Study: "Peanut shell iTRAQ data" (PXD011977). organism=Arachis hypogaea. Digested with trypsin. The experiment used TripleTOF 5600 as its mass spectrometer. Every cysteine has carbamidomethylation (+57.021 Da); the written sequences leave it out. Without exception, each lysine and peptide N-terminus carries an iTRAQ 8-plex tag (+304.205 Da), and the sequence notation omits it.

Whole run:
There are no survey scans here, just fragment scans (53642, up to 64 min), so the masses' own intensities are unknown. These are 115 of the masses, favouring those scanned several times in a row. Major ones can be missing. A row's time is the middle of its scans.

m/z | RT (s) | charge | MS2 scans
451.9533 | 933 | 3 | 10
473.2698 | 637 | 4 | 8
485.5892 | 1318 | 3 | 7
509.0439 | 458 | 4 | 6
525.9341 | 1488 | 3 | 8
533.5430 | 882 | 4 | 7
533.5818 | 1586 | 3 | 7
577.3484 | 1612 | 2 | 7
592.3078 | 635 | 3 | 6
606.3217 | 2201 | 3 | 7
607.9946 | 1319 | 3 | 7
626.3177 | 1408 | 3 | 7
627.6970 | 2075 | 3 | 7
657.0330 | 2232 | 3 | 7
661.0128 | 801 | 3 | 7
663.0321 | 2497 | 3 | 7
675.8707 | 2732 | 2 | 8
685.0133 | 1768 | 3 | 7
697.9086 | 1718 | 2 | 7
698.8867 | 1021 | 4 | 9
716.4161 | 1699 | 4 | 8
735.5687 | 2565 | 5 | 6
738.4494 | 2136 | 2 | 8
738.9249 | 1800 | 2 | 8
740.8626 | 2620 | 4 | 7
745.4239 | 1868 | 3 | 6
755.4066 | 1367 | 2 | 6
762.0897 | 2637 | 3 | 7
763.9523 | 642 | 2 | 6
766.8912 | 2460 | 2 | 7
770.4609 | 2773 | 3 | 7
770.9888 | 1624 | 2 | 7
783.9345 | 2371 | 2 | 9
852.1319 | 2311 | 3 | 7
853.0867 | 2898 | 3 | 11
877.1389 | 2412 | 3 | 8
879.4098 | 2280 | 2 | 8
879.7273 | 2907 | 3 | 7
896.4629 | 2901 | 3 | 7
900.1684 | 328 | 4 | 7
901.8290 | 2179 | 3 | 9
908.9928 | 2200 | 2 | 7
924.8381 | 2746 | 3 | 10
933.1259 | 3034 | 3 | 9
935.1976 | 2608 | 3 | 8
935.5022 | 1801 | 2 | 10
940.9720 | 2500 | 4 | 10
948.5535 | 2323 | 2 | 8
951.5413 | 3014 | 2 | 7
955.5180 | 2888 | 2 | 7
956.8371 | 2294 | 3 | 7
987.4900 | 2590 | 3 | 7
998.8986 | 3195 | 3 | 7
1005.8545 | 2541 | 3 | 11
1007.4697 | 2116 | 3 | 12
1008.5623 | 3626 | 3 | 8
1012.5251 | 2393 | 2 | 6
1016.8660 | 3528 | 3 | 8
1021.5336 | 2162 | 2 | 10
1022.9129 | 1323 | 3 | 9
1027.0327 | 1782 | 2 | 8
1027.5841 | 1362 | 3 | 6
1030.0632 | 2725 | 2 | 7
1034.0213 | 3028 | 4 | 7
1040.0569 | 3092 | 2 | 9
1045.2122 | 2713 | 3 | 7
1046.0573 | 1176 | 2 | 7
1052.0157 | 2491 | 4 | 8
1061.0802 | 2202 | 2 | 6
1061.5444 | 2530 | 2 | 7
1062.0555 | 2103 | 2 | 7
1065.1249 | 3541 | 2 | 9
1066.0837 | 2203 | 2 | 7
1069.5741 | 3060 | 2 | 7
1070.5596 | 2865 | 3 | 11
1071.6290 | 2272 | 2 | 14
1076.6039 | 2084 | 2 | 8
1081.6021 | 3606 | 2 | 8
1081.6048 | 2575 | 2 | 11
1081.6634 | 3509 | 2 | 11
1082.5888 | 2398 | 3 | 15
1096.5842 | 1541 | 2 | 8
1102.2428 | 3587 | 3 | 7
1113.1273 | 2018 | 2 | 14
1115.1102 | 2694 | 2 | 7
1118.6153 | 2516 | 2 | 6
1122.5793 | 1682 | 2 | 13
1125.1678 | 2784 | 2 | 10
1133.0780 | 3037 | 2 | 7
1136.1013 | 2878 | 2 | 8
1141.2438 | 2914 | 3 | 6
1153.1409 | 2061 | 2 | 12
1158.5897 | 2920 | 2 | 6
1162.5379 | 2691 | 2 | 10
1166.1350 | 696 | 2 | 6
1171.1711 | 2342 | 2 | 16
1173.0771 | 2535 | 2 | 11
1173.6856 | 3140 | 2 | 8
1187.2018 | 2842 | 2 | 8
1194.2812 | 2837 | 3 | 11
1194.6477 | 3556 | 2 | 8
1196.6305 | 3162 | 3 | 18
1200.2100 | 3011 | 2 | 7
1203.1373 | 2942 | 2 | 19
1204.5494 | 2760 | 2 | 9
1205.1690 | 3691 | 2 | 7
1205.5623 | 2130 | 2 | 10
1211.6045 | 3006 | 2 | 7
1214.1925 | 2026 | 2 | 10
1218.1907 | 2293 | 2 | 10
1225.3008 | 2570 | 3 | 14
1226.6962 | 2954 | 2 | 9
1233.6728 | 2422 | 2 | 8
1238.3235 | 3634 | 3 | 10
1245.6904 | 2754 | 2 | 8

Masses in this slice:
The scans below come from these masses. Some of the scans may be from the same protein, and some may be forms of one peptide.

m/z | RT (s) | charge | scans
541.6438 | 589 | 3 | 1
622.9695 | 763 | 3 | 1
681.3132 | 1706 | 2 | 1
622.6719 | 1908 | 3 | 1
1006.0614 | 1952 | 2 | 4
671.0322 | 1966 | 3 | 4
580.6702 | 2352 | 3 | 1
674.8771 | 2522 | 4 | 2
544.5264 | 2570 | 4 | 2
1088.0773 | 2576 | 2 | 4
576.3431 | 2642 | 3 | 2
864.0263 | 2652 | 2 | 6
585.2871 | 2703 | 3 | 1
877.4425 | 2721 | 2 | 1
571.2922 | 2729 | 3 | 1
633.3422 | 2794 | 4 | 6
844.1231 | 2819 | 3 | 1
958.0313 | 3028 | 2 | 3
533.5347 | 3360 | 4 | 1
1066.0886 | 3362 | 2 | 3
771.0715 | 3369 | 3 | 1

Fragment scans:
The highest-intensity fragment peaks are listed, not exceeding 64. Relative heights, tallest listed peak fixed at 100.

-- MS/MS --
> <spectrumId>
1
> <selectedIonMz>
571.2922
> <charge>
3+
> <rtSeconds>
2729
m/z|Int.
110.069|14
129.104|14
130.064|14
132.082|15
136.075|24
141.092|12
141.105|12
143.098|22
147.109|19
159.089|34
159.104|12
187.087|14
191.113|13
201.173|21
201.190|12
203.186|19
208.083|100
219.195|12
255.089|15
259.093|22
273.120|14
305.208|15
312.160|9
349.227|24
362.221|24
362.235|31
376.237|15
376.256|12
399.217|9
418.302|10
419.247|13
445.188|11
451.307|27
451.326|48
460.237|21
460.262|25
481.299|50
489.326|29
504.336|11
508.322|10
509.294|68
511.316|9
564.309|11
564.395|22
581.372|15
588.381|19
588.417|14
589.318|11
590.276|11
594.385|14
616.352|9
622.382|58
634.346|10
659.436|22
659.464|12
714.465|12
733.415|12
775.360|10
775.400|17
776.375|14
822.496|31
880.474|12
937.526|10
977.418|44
Fragment matches:
y6 775.360
y8 977.418
b1 362.235
b2 509.294
b3 622.382
b5 822.496
b6 937.526
y2-NH3 273.120
a2 481.299
a3 594.385
imm(W) 159.089
tag ion 305.208
Sequence: GFLISDWEGLDR (prob. 0.99)

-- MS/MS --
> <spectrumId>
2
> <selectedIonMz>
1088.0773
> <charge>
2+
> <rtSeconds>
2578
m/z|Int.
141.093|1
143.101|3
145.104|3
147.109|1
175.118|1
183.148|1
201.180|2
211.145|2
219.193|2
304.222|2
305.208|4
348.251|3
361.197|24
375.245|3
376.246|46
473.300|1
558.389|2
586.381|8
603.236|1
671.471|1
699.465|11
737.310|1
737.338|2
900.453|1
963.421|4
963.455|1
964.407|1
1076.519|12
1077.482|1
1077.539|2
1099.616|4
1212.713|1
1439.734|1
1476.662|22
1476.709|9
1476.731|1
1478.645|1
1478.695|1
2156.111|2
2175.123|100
Fragment matches:
y1 175.118
y2 361.197
y5 737.338
y7 963.421
y8 1076.519
y12 1476.662
y15^2 900.453
b1 376.246
b2 473.300
b3 586.381
b4 699.465
b8 1099.616
b9 1212.713
a1 348.251
a3 558.389
a4 671.471
p 2175.123
int PI-CO 183.148
int PI 211.145
int PENFD 603.236
tag ion 305.208
Sequence: APILPTSDLPENFDWR (prob. 0.99)

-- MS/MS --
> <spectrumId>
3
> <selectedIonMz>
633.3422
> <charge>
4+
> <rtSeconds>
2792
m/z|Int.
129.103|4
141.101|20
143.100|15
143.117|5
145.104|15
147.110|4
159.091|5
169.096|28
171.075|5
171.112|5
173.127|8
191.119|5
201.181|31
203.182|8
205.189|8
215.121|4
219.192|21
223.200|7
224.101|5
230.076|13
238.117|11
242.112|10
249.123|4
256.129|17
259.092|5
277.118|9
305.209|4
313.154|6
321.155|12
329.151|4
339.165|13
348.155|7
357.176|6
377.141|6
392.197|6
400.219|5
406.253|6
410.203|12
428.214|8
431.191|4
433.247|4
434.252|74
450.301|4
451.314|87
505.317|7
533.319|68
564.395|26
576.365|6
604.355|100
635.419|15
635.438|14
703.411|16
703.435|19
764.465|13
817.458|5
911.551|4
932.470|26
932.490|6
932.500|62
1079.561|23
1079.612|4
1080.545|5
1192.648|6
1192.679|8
Fragment matches:
y1 451.314
y2 564.395
y3 635.438
y4 764.465
y5 911.551
b1 434.252
b2 533.319
b3 604.355
b4 703.435
b5 817.458
b6 932.500
b7 1079.561
b8 1192.648
a1 406.253
a2 505.317
a3 576.365
int PA-CO 141.101
int VA-CO 143.117
int PA 169.096
int VA 171.112
int ND 230.076
int PAS-H2O 238.117
int FE-CO 249.123
int PAS 256.129
int FE 277.118
int AFE 348.155
int PAST 357.176
int NDF 377.141
int PASTA 428.214
tag ion 305.209
Sequence: EVAVNDFLPASTAFEAIK (prob. 0.99)

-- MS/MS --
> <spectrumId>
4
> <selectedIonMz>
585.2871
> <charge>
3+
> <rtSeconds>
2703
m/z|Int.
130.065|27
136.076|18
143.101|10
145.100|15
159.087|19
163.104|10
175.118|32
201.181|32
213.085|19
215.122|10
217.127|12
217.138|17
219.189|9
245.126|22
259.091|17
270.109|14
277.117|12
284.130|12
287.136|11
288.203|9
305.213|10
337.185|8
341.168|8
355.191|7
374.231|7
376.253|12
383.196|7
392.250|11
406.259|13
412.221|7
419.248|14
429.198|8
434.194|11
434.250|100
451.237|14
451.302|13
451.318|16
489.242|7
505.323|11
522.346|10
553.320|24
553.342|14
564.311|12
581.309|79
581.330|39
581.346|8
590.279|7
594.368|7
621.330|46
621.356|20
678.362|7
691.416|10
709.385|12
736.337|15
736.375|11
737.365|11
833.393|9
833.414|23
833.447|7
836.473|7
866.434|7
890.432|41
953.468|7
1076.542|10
Fragment matches:
y1 175.118
y3 451.237
y4 564.311
y5 621.330
y6 736.375
y7 833.414
y8 890.432
b1 434.250
b2 581.330
y2-NH3 287.136
a1 406.259
a2 553.320
int GPD 270.109
tag ion 305.213
Sequence: EFPWGPDGLFER (prob. 0.99)

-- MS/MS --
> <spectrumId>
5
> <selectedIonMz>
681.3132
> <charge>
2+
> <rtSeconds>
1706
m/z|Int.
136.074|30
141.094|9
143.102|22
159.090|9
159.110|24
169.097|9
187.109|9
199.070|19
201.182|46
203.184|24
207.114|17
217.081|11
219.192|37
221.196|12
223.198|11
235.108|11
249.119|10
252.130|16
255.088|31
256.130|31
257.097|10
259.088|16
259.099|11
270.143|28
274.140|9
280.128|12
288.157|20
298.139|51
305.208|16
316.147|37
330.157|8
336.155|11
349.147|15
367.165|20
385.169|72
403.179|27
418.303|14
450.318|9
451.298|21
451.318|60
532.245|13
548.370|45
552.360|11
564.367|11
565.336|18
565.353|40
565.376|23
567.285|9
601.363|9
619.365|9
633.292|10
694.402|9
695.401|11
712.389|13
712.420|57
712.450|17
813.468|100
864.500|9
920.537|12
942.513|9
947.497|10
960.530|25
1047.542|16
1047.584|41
Fragment matches: none
Sequence: unknown

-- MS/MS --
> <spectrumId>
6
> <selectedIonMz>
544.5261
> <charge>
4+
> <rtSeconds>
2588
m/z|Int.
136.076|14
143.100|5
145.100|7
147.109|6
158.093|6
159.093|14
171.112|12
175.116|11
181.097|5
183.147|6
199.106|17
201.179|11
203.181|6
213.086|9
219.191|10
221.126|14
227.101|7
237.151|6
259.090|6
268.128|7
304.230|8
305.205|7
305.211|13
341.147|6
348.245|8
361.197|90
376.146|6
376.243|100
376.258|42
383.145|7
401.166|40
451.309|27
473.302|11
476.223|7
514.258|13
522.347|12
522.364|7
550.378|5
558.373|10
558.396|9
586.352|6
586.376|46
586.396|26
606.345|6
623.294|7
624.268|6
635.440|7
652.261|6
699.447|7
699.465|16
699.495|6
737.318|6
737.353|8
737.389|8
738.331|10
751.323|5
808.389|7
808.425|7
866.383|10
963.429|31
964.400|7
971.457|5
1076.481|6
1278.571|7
Same neutral mass as scan 2, in a different charge state and at about the same time. Recurring here: that scan's b1, b2, b4, y1, y2 and y7.
Fragment matches:
y1 175.116
y2 361.197
y3 476.223
y4 623.294
y6 866.383
y7 963.429
y10 1278.571
b1 376.243
b2 473.302
b3 586.396
b4 699.465
y1-NH3 158.093
a3 558.396
int PT-CO 171.112
int PT-H2O 181.097
int PT 199.106
int PE 227.101
int PEN 341.147
int PTSD 401.166
imm(W) 159.093
tag ion 305.211
Sequence: APILPTSDLPENFDWR (prob. 0.99)

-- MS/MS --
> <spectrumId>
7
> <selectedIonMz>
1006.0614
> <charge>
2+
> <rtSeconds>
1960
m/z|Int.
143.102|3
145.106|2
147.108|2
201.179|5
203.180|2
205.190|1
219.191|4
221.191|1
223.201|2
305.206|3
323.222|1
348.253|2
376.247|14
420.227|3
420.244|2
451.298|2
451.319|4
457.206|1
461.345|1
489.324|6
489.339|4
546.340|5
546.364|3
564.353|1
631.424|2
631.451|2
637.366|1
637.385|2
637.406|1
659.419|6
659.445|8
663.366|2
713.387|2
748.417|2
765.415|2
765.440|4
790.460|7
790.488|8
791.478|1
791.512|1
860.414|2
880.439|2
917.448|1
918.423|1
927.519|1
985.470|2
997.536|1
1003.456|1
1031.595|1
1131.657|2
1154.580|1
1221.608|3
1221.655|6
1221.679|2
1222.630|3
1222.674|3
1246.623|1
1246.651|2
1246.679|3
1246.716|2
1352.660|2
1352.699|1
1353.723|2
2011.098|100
Fragment matches:
y1 451.319
y3 637.385
y4 765.440
y8 1221.655
y9 1352.699
b1 376.247
b2 489.339
b3 546.364
b4 659.445
b5 790.488
b8 1131.657
b9 1246.679
y4-NH3 748.417
a1 348.253
a2 461.345
a4 631.451
p-NH3^2 997.536
Sequence: AIGLMPMIDQGEK (prob. 0.99)

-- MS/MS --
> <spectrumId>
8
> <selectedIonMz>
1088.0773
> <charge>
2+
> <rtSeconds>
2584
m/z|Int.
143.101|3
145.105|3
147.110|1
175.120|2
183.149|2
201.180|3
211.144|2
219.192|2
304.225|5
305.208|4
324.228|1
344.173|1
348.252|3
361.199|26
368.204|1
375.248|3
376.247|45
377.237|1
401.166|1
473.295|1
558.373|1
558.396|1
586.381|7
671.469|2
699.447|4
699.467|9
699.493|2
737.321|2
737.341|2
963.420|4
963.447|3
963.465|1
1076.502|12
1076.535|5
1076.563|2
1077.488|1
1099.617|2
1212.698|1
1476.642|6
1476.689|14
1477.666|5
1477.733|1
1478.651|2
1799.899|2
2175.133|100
The same precursor as scan 2 and at about the same time. The peaks in common include that scan's b8, b9, y1, y2, y5, y7, y8 and y12.
Fragment matches:
y1 175.120
y2 361.199
y5 737.341
y7 963.420
y8 1076.502
y12 1476.689
y15 1799.899
b1 376.247
b2 473.295
b3 586.381
b4 699.467
b8 1099.617
b9 1212.698
y2-NH3 344.173
a1 348.252
a3 558.396
a4 671.469
p 2175.133
int PI-CO 183.149
int PI 211.144
int PIL 324.228
int PTSD 401.166
tag ion 305.208
Sequence: APILPTSDLPENFDWR (prob. 0.99)

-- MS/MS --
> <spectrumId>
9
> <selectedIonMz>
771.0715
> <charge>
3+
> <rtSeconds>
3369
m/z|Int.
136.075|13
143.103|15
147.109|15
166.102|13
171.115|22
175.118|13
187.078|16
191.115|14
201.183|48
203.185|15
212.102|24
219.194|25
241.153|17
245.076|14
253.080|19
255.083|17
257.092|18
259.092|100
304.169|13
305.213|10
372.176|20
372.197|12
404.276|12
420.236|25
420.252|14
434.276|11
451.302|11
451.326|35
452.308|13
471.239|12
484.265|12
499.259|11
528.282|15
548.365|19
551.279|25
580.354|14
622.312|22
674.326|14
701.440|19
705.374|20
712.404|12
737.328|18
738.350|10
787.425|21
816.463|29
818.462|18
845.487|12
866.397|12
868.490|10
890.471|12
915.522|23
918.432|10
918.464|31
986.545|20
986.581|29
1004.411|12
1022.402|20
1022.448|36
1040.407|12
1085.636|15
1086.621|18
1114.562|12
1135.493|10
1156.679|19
Fragment matches:
y1 175.118
y6 701.440
y7 816.463
y8 915.522
y9 986.581
y10 1085.636
y11 1156.679
b1 420.236
b2 551.279
b3 622.312
b5 866.397
b7-H2O 1022.448
tag ion 305.213
Sequence: DMADESSIAVAVN(deam)NLVSLR as its M+2 isotope (prob. 0.40)

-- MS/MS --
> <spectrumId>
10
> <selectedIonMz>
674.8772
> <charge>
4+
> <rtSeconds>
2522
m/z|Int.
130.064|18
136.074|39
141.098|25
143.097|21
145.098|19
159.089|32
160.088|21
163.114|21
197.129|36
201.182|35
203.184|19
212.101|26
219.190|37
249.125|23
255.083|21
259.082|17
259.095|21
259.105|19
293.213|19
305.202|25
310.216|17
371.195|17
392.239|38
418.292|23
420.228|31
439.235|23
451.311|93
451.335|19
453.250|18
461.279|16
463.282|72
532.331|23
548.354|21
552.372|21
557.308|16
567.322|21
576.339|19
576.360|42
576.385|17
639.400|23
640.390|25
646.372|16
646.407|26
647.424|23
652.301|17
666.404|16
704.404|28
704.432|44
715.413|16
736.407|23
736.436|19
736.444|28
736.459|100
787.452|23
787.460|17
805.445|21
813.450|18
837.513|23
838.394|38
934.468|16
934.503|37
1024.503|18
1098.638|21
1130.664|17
Fragment matches:
y1 451.311
y2 552.372
y3 639.400
y4 736.444
y5 837.513
b1 392.239
b2 463.282
b3 576.360
b4 704.432
b6 934.503
b5-H2O 787.460
Sequence: SALQTEPVIEQVFLTPSTK (prob. 0.99)

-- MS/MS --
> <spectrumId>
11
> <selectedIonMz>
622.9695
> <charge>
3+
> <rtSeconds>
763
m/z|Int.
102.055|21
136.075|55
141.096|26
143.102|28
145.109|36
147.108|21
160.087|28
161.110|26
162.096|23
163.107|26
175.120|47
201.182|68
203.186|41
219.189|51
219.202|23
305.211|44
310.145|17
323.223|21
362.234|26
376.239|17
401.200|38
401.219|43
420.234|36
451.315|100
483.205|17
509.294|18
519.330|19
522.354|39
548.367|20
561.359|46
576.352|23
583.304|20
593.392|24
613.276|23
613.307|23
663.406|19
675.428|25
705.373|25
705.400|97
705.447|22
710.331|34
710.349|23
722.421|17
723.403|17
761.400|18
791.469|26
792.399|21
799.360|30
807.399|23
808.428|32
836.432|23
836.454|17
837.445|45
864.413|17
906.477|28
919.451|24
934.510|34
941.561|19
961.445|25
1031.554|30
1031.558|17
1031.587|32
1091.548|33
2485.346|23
Fragment matches:
y1 175.120
y3 401.219
y6 710.349
y7 807.399
y8 864.413
b1 362.234
b2 509.294
b6 906.477
y12-H2O^2 613.307
imm(E) 102.055
tag ion 305.211
Sequence: GFDPANPGPPPDPER (prob. 0.90)

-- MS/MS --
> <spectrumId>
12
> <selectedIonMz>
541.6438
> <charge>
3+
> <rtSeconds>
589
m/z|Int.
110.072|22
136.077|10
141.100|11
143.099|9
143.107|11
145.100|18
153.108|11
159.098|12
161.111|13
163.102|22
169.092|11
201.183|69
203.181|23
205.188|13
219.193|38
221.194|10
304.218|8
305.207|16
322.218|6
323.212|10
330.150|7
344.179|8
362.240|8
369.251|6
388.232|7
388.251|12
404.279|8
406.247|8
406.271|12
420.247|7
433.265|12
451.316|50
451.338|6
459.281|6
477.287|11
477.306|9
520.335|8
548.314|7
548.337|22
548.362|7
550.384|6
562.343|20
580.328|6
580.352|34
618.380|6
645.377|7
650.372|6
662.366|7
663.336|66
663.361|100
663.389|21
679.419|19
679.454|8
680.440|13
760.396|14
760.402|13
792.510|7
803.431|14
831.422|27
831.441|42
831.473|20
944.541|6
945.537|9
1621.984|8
Fragment matches:
y1 451.316
y2 580.352
y3 679.419
y4 792.510
b2 477.306
b3 548.337
b4 663.361
b5 760.402
b6 831.441
b7 944.541
y2-H2O 562.343
y4-NH3^2 388.251
b2-H2O 459.281
a3 520.335
Sequence: TAADPAIVEK (prob. 0.99)

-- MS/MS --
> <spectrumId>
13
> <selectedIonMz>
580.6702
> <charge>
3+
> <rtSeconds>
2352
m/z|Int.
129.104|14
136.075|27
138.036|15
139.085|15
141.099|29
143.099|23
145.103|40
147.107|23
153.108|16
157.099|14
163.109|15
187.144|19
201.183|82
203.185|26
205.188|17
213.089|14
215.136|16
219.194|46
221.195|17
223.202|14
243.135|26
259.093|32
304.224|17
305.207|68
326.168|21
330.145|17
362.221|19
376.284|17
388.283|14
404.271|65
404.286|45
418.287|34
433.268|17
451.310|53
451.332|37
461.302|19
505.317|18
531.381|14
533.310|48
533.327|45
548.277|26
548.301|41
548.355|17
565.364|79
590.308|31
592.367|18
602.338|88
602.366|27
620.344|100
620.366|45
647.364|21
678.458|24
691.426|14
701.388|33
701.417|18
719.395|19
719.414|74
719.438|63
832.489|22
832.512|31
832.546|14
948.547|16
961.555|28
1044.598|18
Fragment matches:
y1 451.310
y2 565.364
y3 678.458
b1 404.286
b2 533.327
b3 620.366
b4 719.414
b5 832.512
b6 961.555
b3-H2O 602.338
b4-H2O 701.417
b7-H2O 1044.598
a1 376.284
a3 592.367
Sequence: VESVLETLNK (prob. 0.99)

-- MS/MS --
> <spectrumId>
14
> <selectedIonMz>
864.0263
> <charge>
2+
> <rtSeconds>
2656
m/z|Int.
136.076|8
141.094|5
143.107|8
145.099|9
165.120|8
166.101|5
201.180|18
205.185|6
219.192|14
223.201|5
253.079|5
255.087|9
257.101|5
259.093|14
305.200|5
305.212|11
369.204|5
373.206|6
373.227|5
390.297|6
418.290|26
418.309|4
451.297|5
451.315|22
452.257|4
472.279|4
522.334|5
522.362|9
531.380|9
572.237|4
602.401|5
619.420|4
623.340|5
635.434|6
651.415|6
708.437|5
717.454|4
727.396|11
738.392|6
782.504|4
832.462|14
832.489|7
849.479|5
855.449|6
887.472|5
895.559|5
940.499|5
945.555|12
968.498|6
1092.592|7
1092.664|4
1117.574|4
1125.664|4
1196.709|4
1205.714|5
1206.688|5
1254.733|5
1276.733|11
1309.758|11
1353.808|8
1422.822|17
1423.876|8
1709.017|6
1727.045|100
Fragment matches:
y1 451.315
y2 522.362
y3 635.434
y4 782.504
y7 1125.664
y9 1309.758
b1 418.290
b2 531.380
b4 717.454
b5 832.462
b6 945.555
b8 1205.714
b9 1276.733
a1 390.297
p 1727.045
tag ion 305.212
Sequence: LLADDLFLAK (prob. 0.99)

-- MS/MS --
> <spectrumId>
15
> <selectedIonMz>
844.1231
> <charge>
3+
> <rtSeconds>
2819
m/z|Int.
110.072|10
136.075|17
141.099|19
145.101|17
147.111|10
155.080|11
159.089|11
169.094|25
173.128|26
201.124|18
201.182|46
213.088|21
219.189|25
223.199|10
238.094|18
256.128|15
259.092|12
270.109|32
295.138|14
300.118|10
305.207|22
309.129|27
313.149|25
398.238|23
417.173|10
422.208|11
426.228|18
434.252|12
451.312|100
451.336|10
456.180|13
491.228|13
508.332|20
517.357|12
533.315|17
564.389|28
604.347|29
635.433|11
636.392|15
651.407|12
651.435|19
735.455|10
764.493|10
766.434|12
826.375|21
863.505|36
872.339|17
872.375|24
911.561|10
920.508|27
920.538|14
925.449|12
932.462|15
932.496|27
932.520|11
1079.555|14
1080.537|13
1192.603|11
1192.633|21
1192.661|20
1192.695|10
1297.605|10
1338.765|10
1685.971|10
The same neutral mass as scan 3, at another charge and at about the same time. Shared peaks include scan 3's b3, b6, b7, b8, y1, y2, y3 and y5.
Fragment matches:
y1 451.312
y2 564.389
y3 635.433
y4 764.493
y5 911.561
y10 1338.765
b1 434.252
b2 533.315
b3 604.347
b6 932.496
b7 1079.555
b8 1192.661
Sequence: EVAVNDFLPASTAFEAIK (prob. 0.99)

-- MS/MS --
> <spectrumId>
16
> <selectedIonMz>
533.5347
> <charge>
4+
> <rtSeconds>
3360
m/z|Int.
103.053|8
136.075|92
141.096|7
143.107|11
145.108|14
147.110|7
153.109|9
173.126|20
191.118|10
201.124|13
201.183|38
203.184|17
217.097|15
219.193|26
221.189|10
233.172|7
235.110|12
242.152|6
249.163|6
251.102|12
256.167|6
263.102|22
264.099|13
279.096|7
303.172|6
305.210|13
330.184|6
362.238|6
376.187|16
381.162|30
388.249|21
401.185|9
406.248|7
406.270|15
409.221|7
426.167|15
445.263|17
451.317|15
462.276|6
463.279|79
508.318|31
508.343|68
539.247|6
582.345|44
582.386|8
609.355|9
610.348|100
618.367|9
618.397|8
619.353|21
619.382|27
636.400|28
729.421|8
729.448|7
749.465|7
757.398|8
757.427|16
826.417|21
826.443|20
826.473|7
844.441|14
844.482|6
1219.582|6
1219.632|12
Fragment matches:
y1 451.317
y2 508.343
y3 636.400
b2 463.279
b3 610.348
b4 757.427
b5 844.441
b8 1219.632
y3-NH3 619.382
b2-H2O 445.263
b5-H2O 826.443
a3 582.345
a4 729.421
int SL 201.124
int IQ 242.152
int DY-CO 251.102
int FD 263.102
int DY 279.096
int LFD 376.187
int FDY 426.167
int LFDY 539.247
imm(Y) 136.075
tag ion 305.210
Sequence: TGFFSLFDYIQGK (prob. 0.99)

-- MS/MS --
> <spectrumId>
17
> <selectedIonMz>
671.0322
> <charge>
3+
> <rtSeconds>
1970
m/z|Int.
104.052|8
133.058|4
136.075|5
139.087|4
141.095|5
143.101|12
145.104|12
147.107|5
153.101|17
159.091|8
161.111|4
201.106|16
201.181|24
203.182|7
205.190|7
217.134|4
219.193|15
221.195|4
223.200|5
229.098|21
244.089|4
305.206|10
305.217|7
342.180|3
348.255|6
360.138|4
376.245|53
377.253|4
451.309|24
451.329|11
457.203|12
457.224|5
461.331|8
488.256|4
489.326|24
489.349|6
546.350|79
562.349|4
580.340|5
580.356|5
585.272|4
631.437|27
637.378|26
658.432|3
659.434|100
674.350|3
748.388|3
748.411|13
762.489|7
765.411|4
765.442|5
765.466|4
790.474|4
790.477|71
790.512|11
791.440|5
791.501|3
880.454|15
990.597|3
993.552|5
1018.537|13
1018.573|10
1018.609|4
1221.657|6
Same neutral mass as scan 7, at another charge and at about the same time. The peaks in common include that scan's b1, b4, b5, y1, y3, y4 and y8.
Fragment matches:
y1 451.309
y2 580.356
y3 637.378
y4 765.442
y5 880.454
y6 993.552
y8 1221.657
b1 376.245
b2 489.326
b3 546.350
b4 659.434
b5 790.477
b7 1018.573
y2-H2O 562.349
y4-NH3 748.411
a1 348.255
a2 461.331
a4 631.437
int MP-CO 201.106
int MP 229.098
int DQ 244.089
int LMP 342.180
int MPM 360.138
imm(M) 104.052
Sequence: AIGLMPMIDQGEK (prob. 0.99)

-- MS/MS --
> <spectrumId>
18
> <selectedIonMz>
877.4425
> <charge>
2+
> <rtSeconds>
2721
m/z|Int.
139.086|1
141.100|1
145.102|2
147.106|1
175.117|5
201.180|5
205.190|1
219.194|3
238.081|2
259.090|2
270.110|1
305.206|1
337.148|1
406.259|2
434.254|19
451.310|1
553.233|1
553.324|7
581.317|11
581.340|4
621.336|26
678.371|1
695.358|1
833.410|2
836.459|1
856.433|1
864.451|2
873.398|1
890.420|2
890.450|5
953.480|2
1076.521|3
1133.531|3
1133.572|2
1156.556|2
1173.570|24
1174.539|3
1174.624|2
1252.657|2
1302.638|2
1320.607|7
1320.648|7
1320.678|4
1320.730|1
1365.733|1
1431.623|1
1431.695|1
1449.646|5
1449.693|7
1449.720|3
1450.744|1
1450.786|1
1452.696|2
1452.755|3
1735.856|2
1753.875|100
Same neutral mass as scan 4, at another charge and at about the same time. Shared peaks include that scan's b1, b2, y1, y5, y7 and y8.
Fragment matches:
y1 175.117
y5 621.336
y7 833.410
y8 890.450
y9 1076.521
y10 1173.570
y11 1320.648
b1 434.254
b2 581.317
b3 678.371
b4 864.451
b7 1133.572
b10 1450.744
y8-NH3 873.398
y10-NH3 1156.556
y11-H2O 1302.638
a1 406.259
a2 553.324
a4 836.459
p 1753.875
int GPD 270.110
Sequence: EFPWGPDGLFER (prob. 0.99)

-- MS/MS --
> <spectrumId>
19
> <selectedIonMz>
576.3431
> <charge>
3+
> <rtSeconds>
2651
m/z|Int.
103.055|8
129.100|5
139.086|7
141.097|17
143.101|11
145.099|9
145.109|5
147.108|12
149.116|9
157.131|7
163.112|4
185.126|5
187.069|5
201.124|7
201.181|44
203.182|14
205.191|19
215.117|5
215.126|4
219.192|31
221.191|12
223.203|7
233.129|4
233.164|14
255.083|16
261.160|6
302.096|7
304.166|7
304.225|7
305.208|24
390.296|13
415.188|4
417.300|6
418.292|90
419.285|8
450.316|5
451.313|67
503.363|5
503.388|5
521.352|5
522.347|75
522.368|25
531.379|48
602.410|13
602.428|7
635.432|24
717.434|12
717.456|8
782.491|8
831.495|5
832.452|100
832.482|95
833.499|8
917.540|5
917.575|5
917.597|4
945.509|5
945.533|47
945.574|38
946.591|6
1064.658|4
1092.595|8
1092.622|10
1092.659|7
Same neutral mass as scan 14, at another charge and at about the same time. The peaks in common include scan 14's b1, b2, b5, b6, y1, y3 and y4.
Fragment matches:
y1 451.313
y2 522.347
y3 635.432
y4 782.491
b1 418.292
b2 531.379
b3 602.410
b4 717.434
b5 832.452
b6 945.533
b7 1092.622
a1 390.296
a2 503.388
int LA-CO 157.131
int LA 185.126
int AD 187.069
int ADD 302.096
tag ion 305.208
Sequence: LLADDLFLAK (prob. 0.99)

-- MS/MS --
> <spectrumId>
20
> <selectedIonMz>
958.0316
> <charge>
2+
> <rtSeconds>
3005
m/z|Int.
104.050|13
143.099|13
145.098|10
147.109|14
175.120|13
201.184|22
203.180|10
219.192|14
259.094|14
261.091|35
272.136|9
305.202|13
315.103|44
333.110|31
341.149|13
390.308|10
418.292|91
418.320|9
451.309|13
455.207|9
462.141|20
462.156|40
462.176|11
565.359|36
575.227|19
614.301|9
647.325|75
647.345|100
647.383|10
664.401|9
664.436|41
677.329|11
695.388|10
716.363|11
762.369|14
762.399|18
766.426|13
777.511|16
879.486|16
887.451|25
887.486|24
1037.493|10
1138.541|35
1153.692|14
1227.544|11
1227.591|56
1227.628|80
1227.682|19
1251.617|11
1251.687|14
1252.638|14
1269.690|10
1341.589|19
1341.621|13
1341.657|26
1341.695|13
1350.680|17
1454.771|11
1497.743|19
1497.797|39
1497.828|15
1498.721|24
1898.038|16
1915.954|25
Fragment matches:
y1 175.120
y6 647.345
y7 762.369
y9 1037.493
y10 1138.541
y11 1251.617
y12 1350.680
y13 1497.743
b1 418.292
b2 565.359
b3 664.436
b4 777.511
b7 1153.692
y2-NH3 272.136
b8-NH3 1251.687
a1 390.308
Sequence: IFVLTQFN(deam)SASLNR (prob. 0.98)

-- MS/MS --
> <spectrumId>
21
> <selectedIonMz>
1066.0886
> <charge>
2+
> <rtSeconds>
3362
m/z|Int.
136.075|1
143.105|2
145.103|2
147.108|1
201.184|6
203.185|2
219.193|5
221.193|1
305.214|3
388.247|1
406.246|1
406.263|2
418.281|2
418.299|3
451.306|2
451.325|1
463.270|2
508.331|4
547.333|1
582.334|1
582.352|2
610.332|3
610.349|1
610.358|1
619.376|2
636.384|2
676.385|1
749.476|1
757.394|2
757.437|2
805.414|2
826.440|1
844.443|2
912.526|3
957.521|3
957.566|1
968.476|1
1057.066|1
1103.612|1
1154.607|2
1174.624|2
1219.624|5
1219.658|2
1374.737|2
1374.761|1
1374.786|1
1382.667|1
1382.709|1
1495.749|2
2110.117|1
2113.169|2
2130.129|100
The same neutral mass as scan 16, at another charge and at about the same time. Shared peaks include scan 16's b2, b3, b5, b8, y1 and y2.
Fragment matches:
y1 451.325
y2 508.331
y3 636.384
y4 749.476
y5 912.526
y7 1174.624
y9 1374.761
b1 406.263
b2 463.270
b3 610.349
b5 844.443
b6 957.521
b8 1219.624
b9 1382.709
b10 1495.749
y3-NH3 619.376
b5-H2O 826.440
a3 582.352
p-H2O^2 1057.066
imm(Y) 136.075
Sequence: TGFFSLFDYIQGK (prob. 0.99)

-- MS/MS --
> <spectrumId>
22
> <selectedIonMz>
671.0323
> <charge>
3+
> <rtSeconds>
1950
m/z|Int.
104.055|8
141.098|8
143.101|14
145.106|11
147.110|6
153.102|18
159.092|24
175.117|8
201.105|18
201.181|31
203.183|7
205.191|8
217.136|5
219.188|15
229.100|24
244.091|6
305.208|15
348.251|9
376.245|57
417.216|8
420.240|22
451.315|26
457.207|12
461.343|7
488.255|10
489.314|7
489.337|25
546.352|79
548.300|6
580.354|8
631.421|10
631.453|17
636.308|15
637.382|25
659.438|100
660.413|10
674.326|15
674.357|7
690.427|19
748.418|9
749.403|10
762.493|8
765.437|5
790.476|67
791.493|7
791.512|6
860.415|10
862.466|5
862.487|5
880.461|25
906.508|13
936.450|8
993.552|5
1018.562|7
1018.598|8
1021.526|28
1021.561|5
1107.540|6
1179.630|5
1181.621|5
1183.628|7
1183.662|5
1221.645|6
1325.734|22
Same precursor as scan 17 and at about the same time. The peaks in common include scan 17's b7, y1, y2, y3, y4, y5, y6 and y8.
Fragment matches:
y1 451.315
y2 580.354
y3 637.382
y4 765.437
y5 880.461
y6 993.552
y8 1221.645
b1 376.245
b2 489.337
b3 546.352
b4 659.438
b5 790.476
b7 1018.562
y4-NH3 748.418
y5-H2O 862.466
y7-NH3 1107.540
a1 348.251
a2 461.343
int MP-CO 201.105
int MP 229.100
int DQ 244.091
int PMID 457.207
imm(M) 104.055
tag ion 305.208
Sequence: AIGLMPMIDQGEK (prob. 0.99)

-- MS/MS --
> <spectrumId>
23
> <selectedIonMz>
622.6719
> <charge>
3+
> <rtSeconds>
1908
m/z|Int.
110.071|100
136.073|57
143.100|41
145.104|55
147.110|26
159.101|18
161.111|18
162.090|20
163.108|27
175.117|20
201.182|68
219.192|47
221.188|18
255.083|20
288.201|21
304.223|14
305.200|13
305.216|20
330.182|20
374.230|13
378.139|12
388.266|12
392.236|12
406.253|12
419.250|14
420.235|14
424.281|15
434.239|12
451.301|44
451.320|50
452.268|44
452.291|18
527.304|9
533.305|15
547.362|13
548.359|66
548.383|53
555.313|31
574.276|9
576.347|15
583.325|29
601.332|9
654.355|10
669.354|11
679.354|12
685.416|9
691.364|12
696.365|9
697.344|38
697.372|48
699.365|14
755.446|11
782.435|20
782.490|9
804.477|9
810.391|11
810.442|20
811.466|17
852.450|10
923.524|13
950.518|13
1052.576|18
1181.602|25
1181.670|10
Fragment matches:
y1 451.320
y3 685.416
b2 583.325
b3 697.372
b4 810.442
b5 923.524
b6 1052.576
b7 1181.602
y7-H2O^2 576.347
b3-H2O 679.354
b9-H2O^2 699.365
a1 424.281
imm(H) 110.071
Sequence: FMNLLEEHPK (prob. 0.99)

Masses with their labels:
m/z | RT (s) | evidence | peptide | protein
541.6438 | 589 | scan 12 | TAADPAIVEK | transketolase (A0A445EA33)
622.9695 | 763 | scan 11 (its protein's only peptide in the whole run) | GFDPANPGPPPDPER | Signal recognition particle subunit SRP72 (A0A445DLY7) (rests on one peptide)
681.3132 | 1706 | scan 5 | unlabelled | -
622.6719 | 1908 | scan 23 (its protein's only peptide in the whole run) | FMNLLEEHPK | NEDD8-activating enzyme E1 catalytic subunit (A0A444ZCH9) (rests on one peptide)
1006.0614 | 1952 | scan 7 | AIGLMPMIDQGEK | inorganic diphosphatase (A0A444YMT7)
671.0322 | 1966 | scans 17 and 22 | AIGLMPMIDQGEK | inorganic diphosphatase (A0A444YMT7)
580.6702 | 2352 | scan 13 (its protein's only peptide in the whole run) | VESVLETLNK | BRO1 domain-containing protein (A0A444YGG3) (rests on one peptide)
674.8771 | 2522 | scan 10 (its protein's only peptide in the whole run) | SALQTEPVIEQVFLTPSTK | glutamate synthase (NADH) (A0A445CAS1) (rests on one peptide)
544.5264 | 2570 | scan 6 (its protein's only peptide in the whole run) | APILPTSDLPENFDWR | Cysteine proteinase (A0A444YGD5) (rests on one peptide)
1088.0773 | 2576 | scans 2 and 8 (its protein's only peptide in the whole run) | APILPTSDLPENFDWR | Cysteine proteinase (A0A444YGD5) (rests on one peptide)
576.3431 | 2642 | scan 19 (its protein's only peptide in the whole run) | LLADDLFLAK | DYW domain-containing protein (A0A445A6W8) (rests on one peptide)
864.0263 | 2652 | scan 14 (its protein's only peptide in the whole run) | LLADDLFLAK | DYW domain-containing protein (A0A445A6W8) (rests on one peptide)
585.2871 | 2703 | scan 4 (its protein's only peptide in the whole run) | EFPWGPDGLFER | Cytochrome c oxidase subunit 6a (A0A445ESJ1) (rests on one peptide)
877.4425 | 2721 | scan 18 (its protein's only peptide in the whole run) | EFPWGPDGLFER | Cytochrome c oxidase subunit 6a (A0A445ESJ1) (rests on one peptide)
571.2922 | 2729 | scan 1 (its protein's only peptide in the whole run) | GFLISDWEGLDR | Uncharacterized protein (A0A445AN76) (rests on one peptide)
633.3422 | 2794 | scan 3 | EVAVNDFLPASTAFEAIK | inorganic diphosphatase (A0A444YMT7)
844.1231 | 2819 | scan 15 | EVAVNDFLPASTAFEAIK | inorganic diphosphatase (A0A444YMT7)
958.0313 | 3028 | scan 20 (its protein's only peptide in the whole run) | IFVLTQFN(deam)SASLNR | Glucose-1-phosphate adenylyltransferase (A0A445CFS5) (rests on one peptide)
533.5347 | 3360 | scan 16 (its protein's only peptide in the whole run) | TGFFSLFDYIQGK | Heme-binding protein (A0A445A3M9) (rests on one peptide)
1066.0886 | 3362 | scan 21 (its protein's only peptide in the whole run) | TGFFSLFDYIQGK | Heme-binding protein (A0A445A3M9) (rests on one peptide)
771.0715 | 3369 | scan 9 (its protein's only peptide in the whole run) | DMADESSIAVAVN(deam)NLVSLR as its M+2 isotope (only a guess) | Signal recognition particle subunit SRP72 (A0A445DLY7), if the peptide is right (rests on one peptide)

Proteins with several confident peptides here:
- Scans 3, 7, 15, 17 and 22: 2 peptides of inorganic diphosphatase (Ahy_B06g082007, A0A444YMT7). These scans cover residues 197-209 and 257-274 of its 290 residues.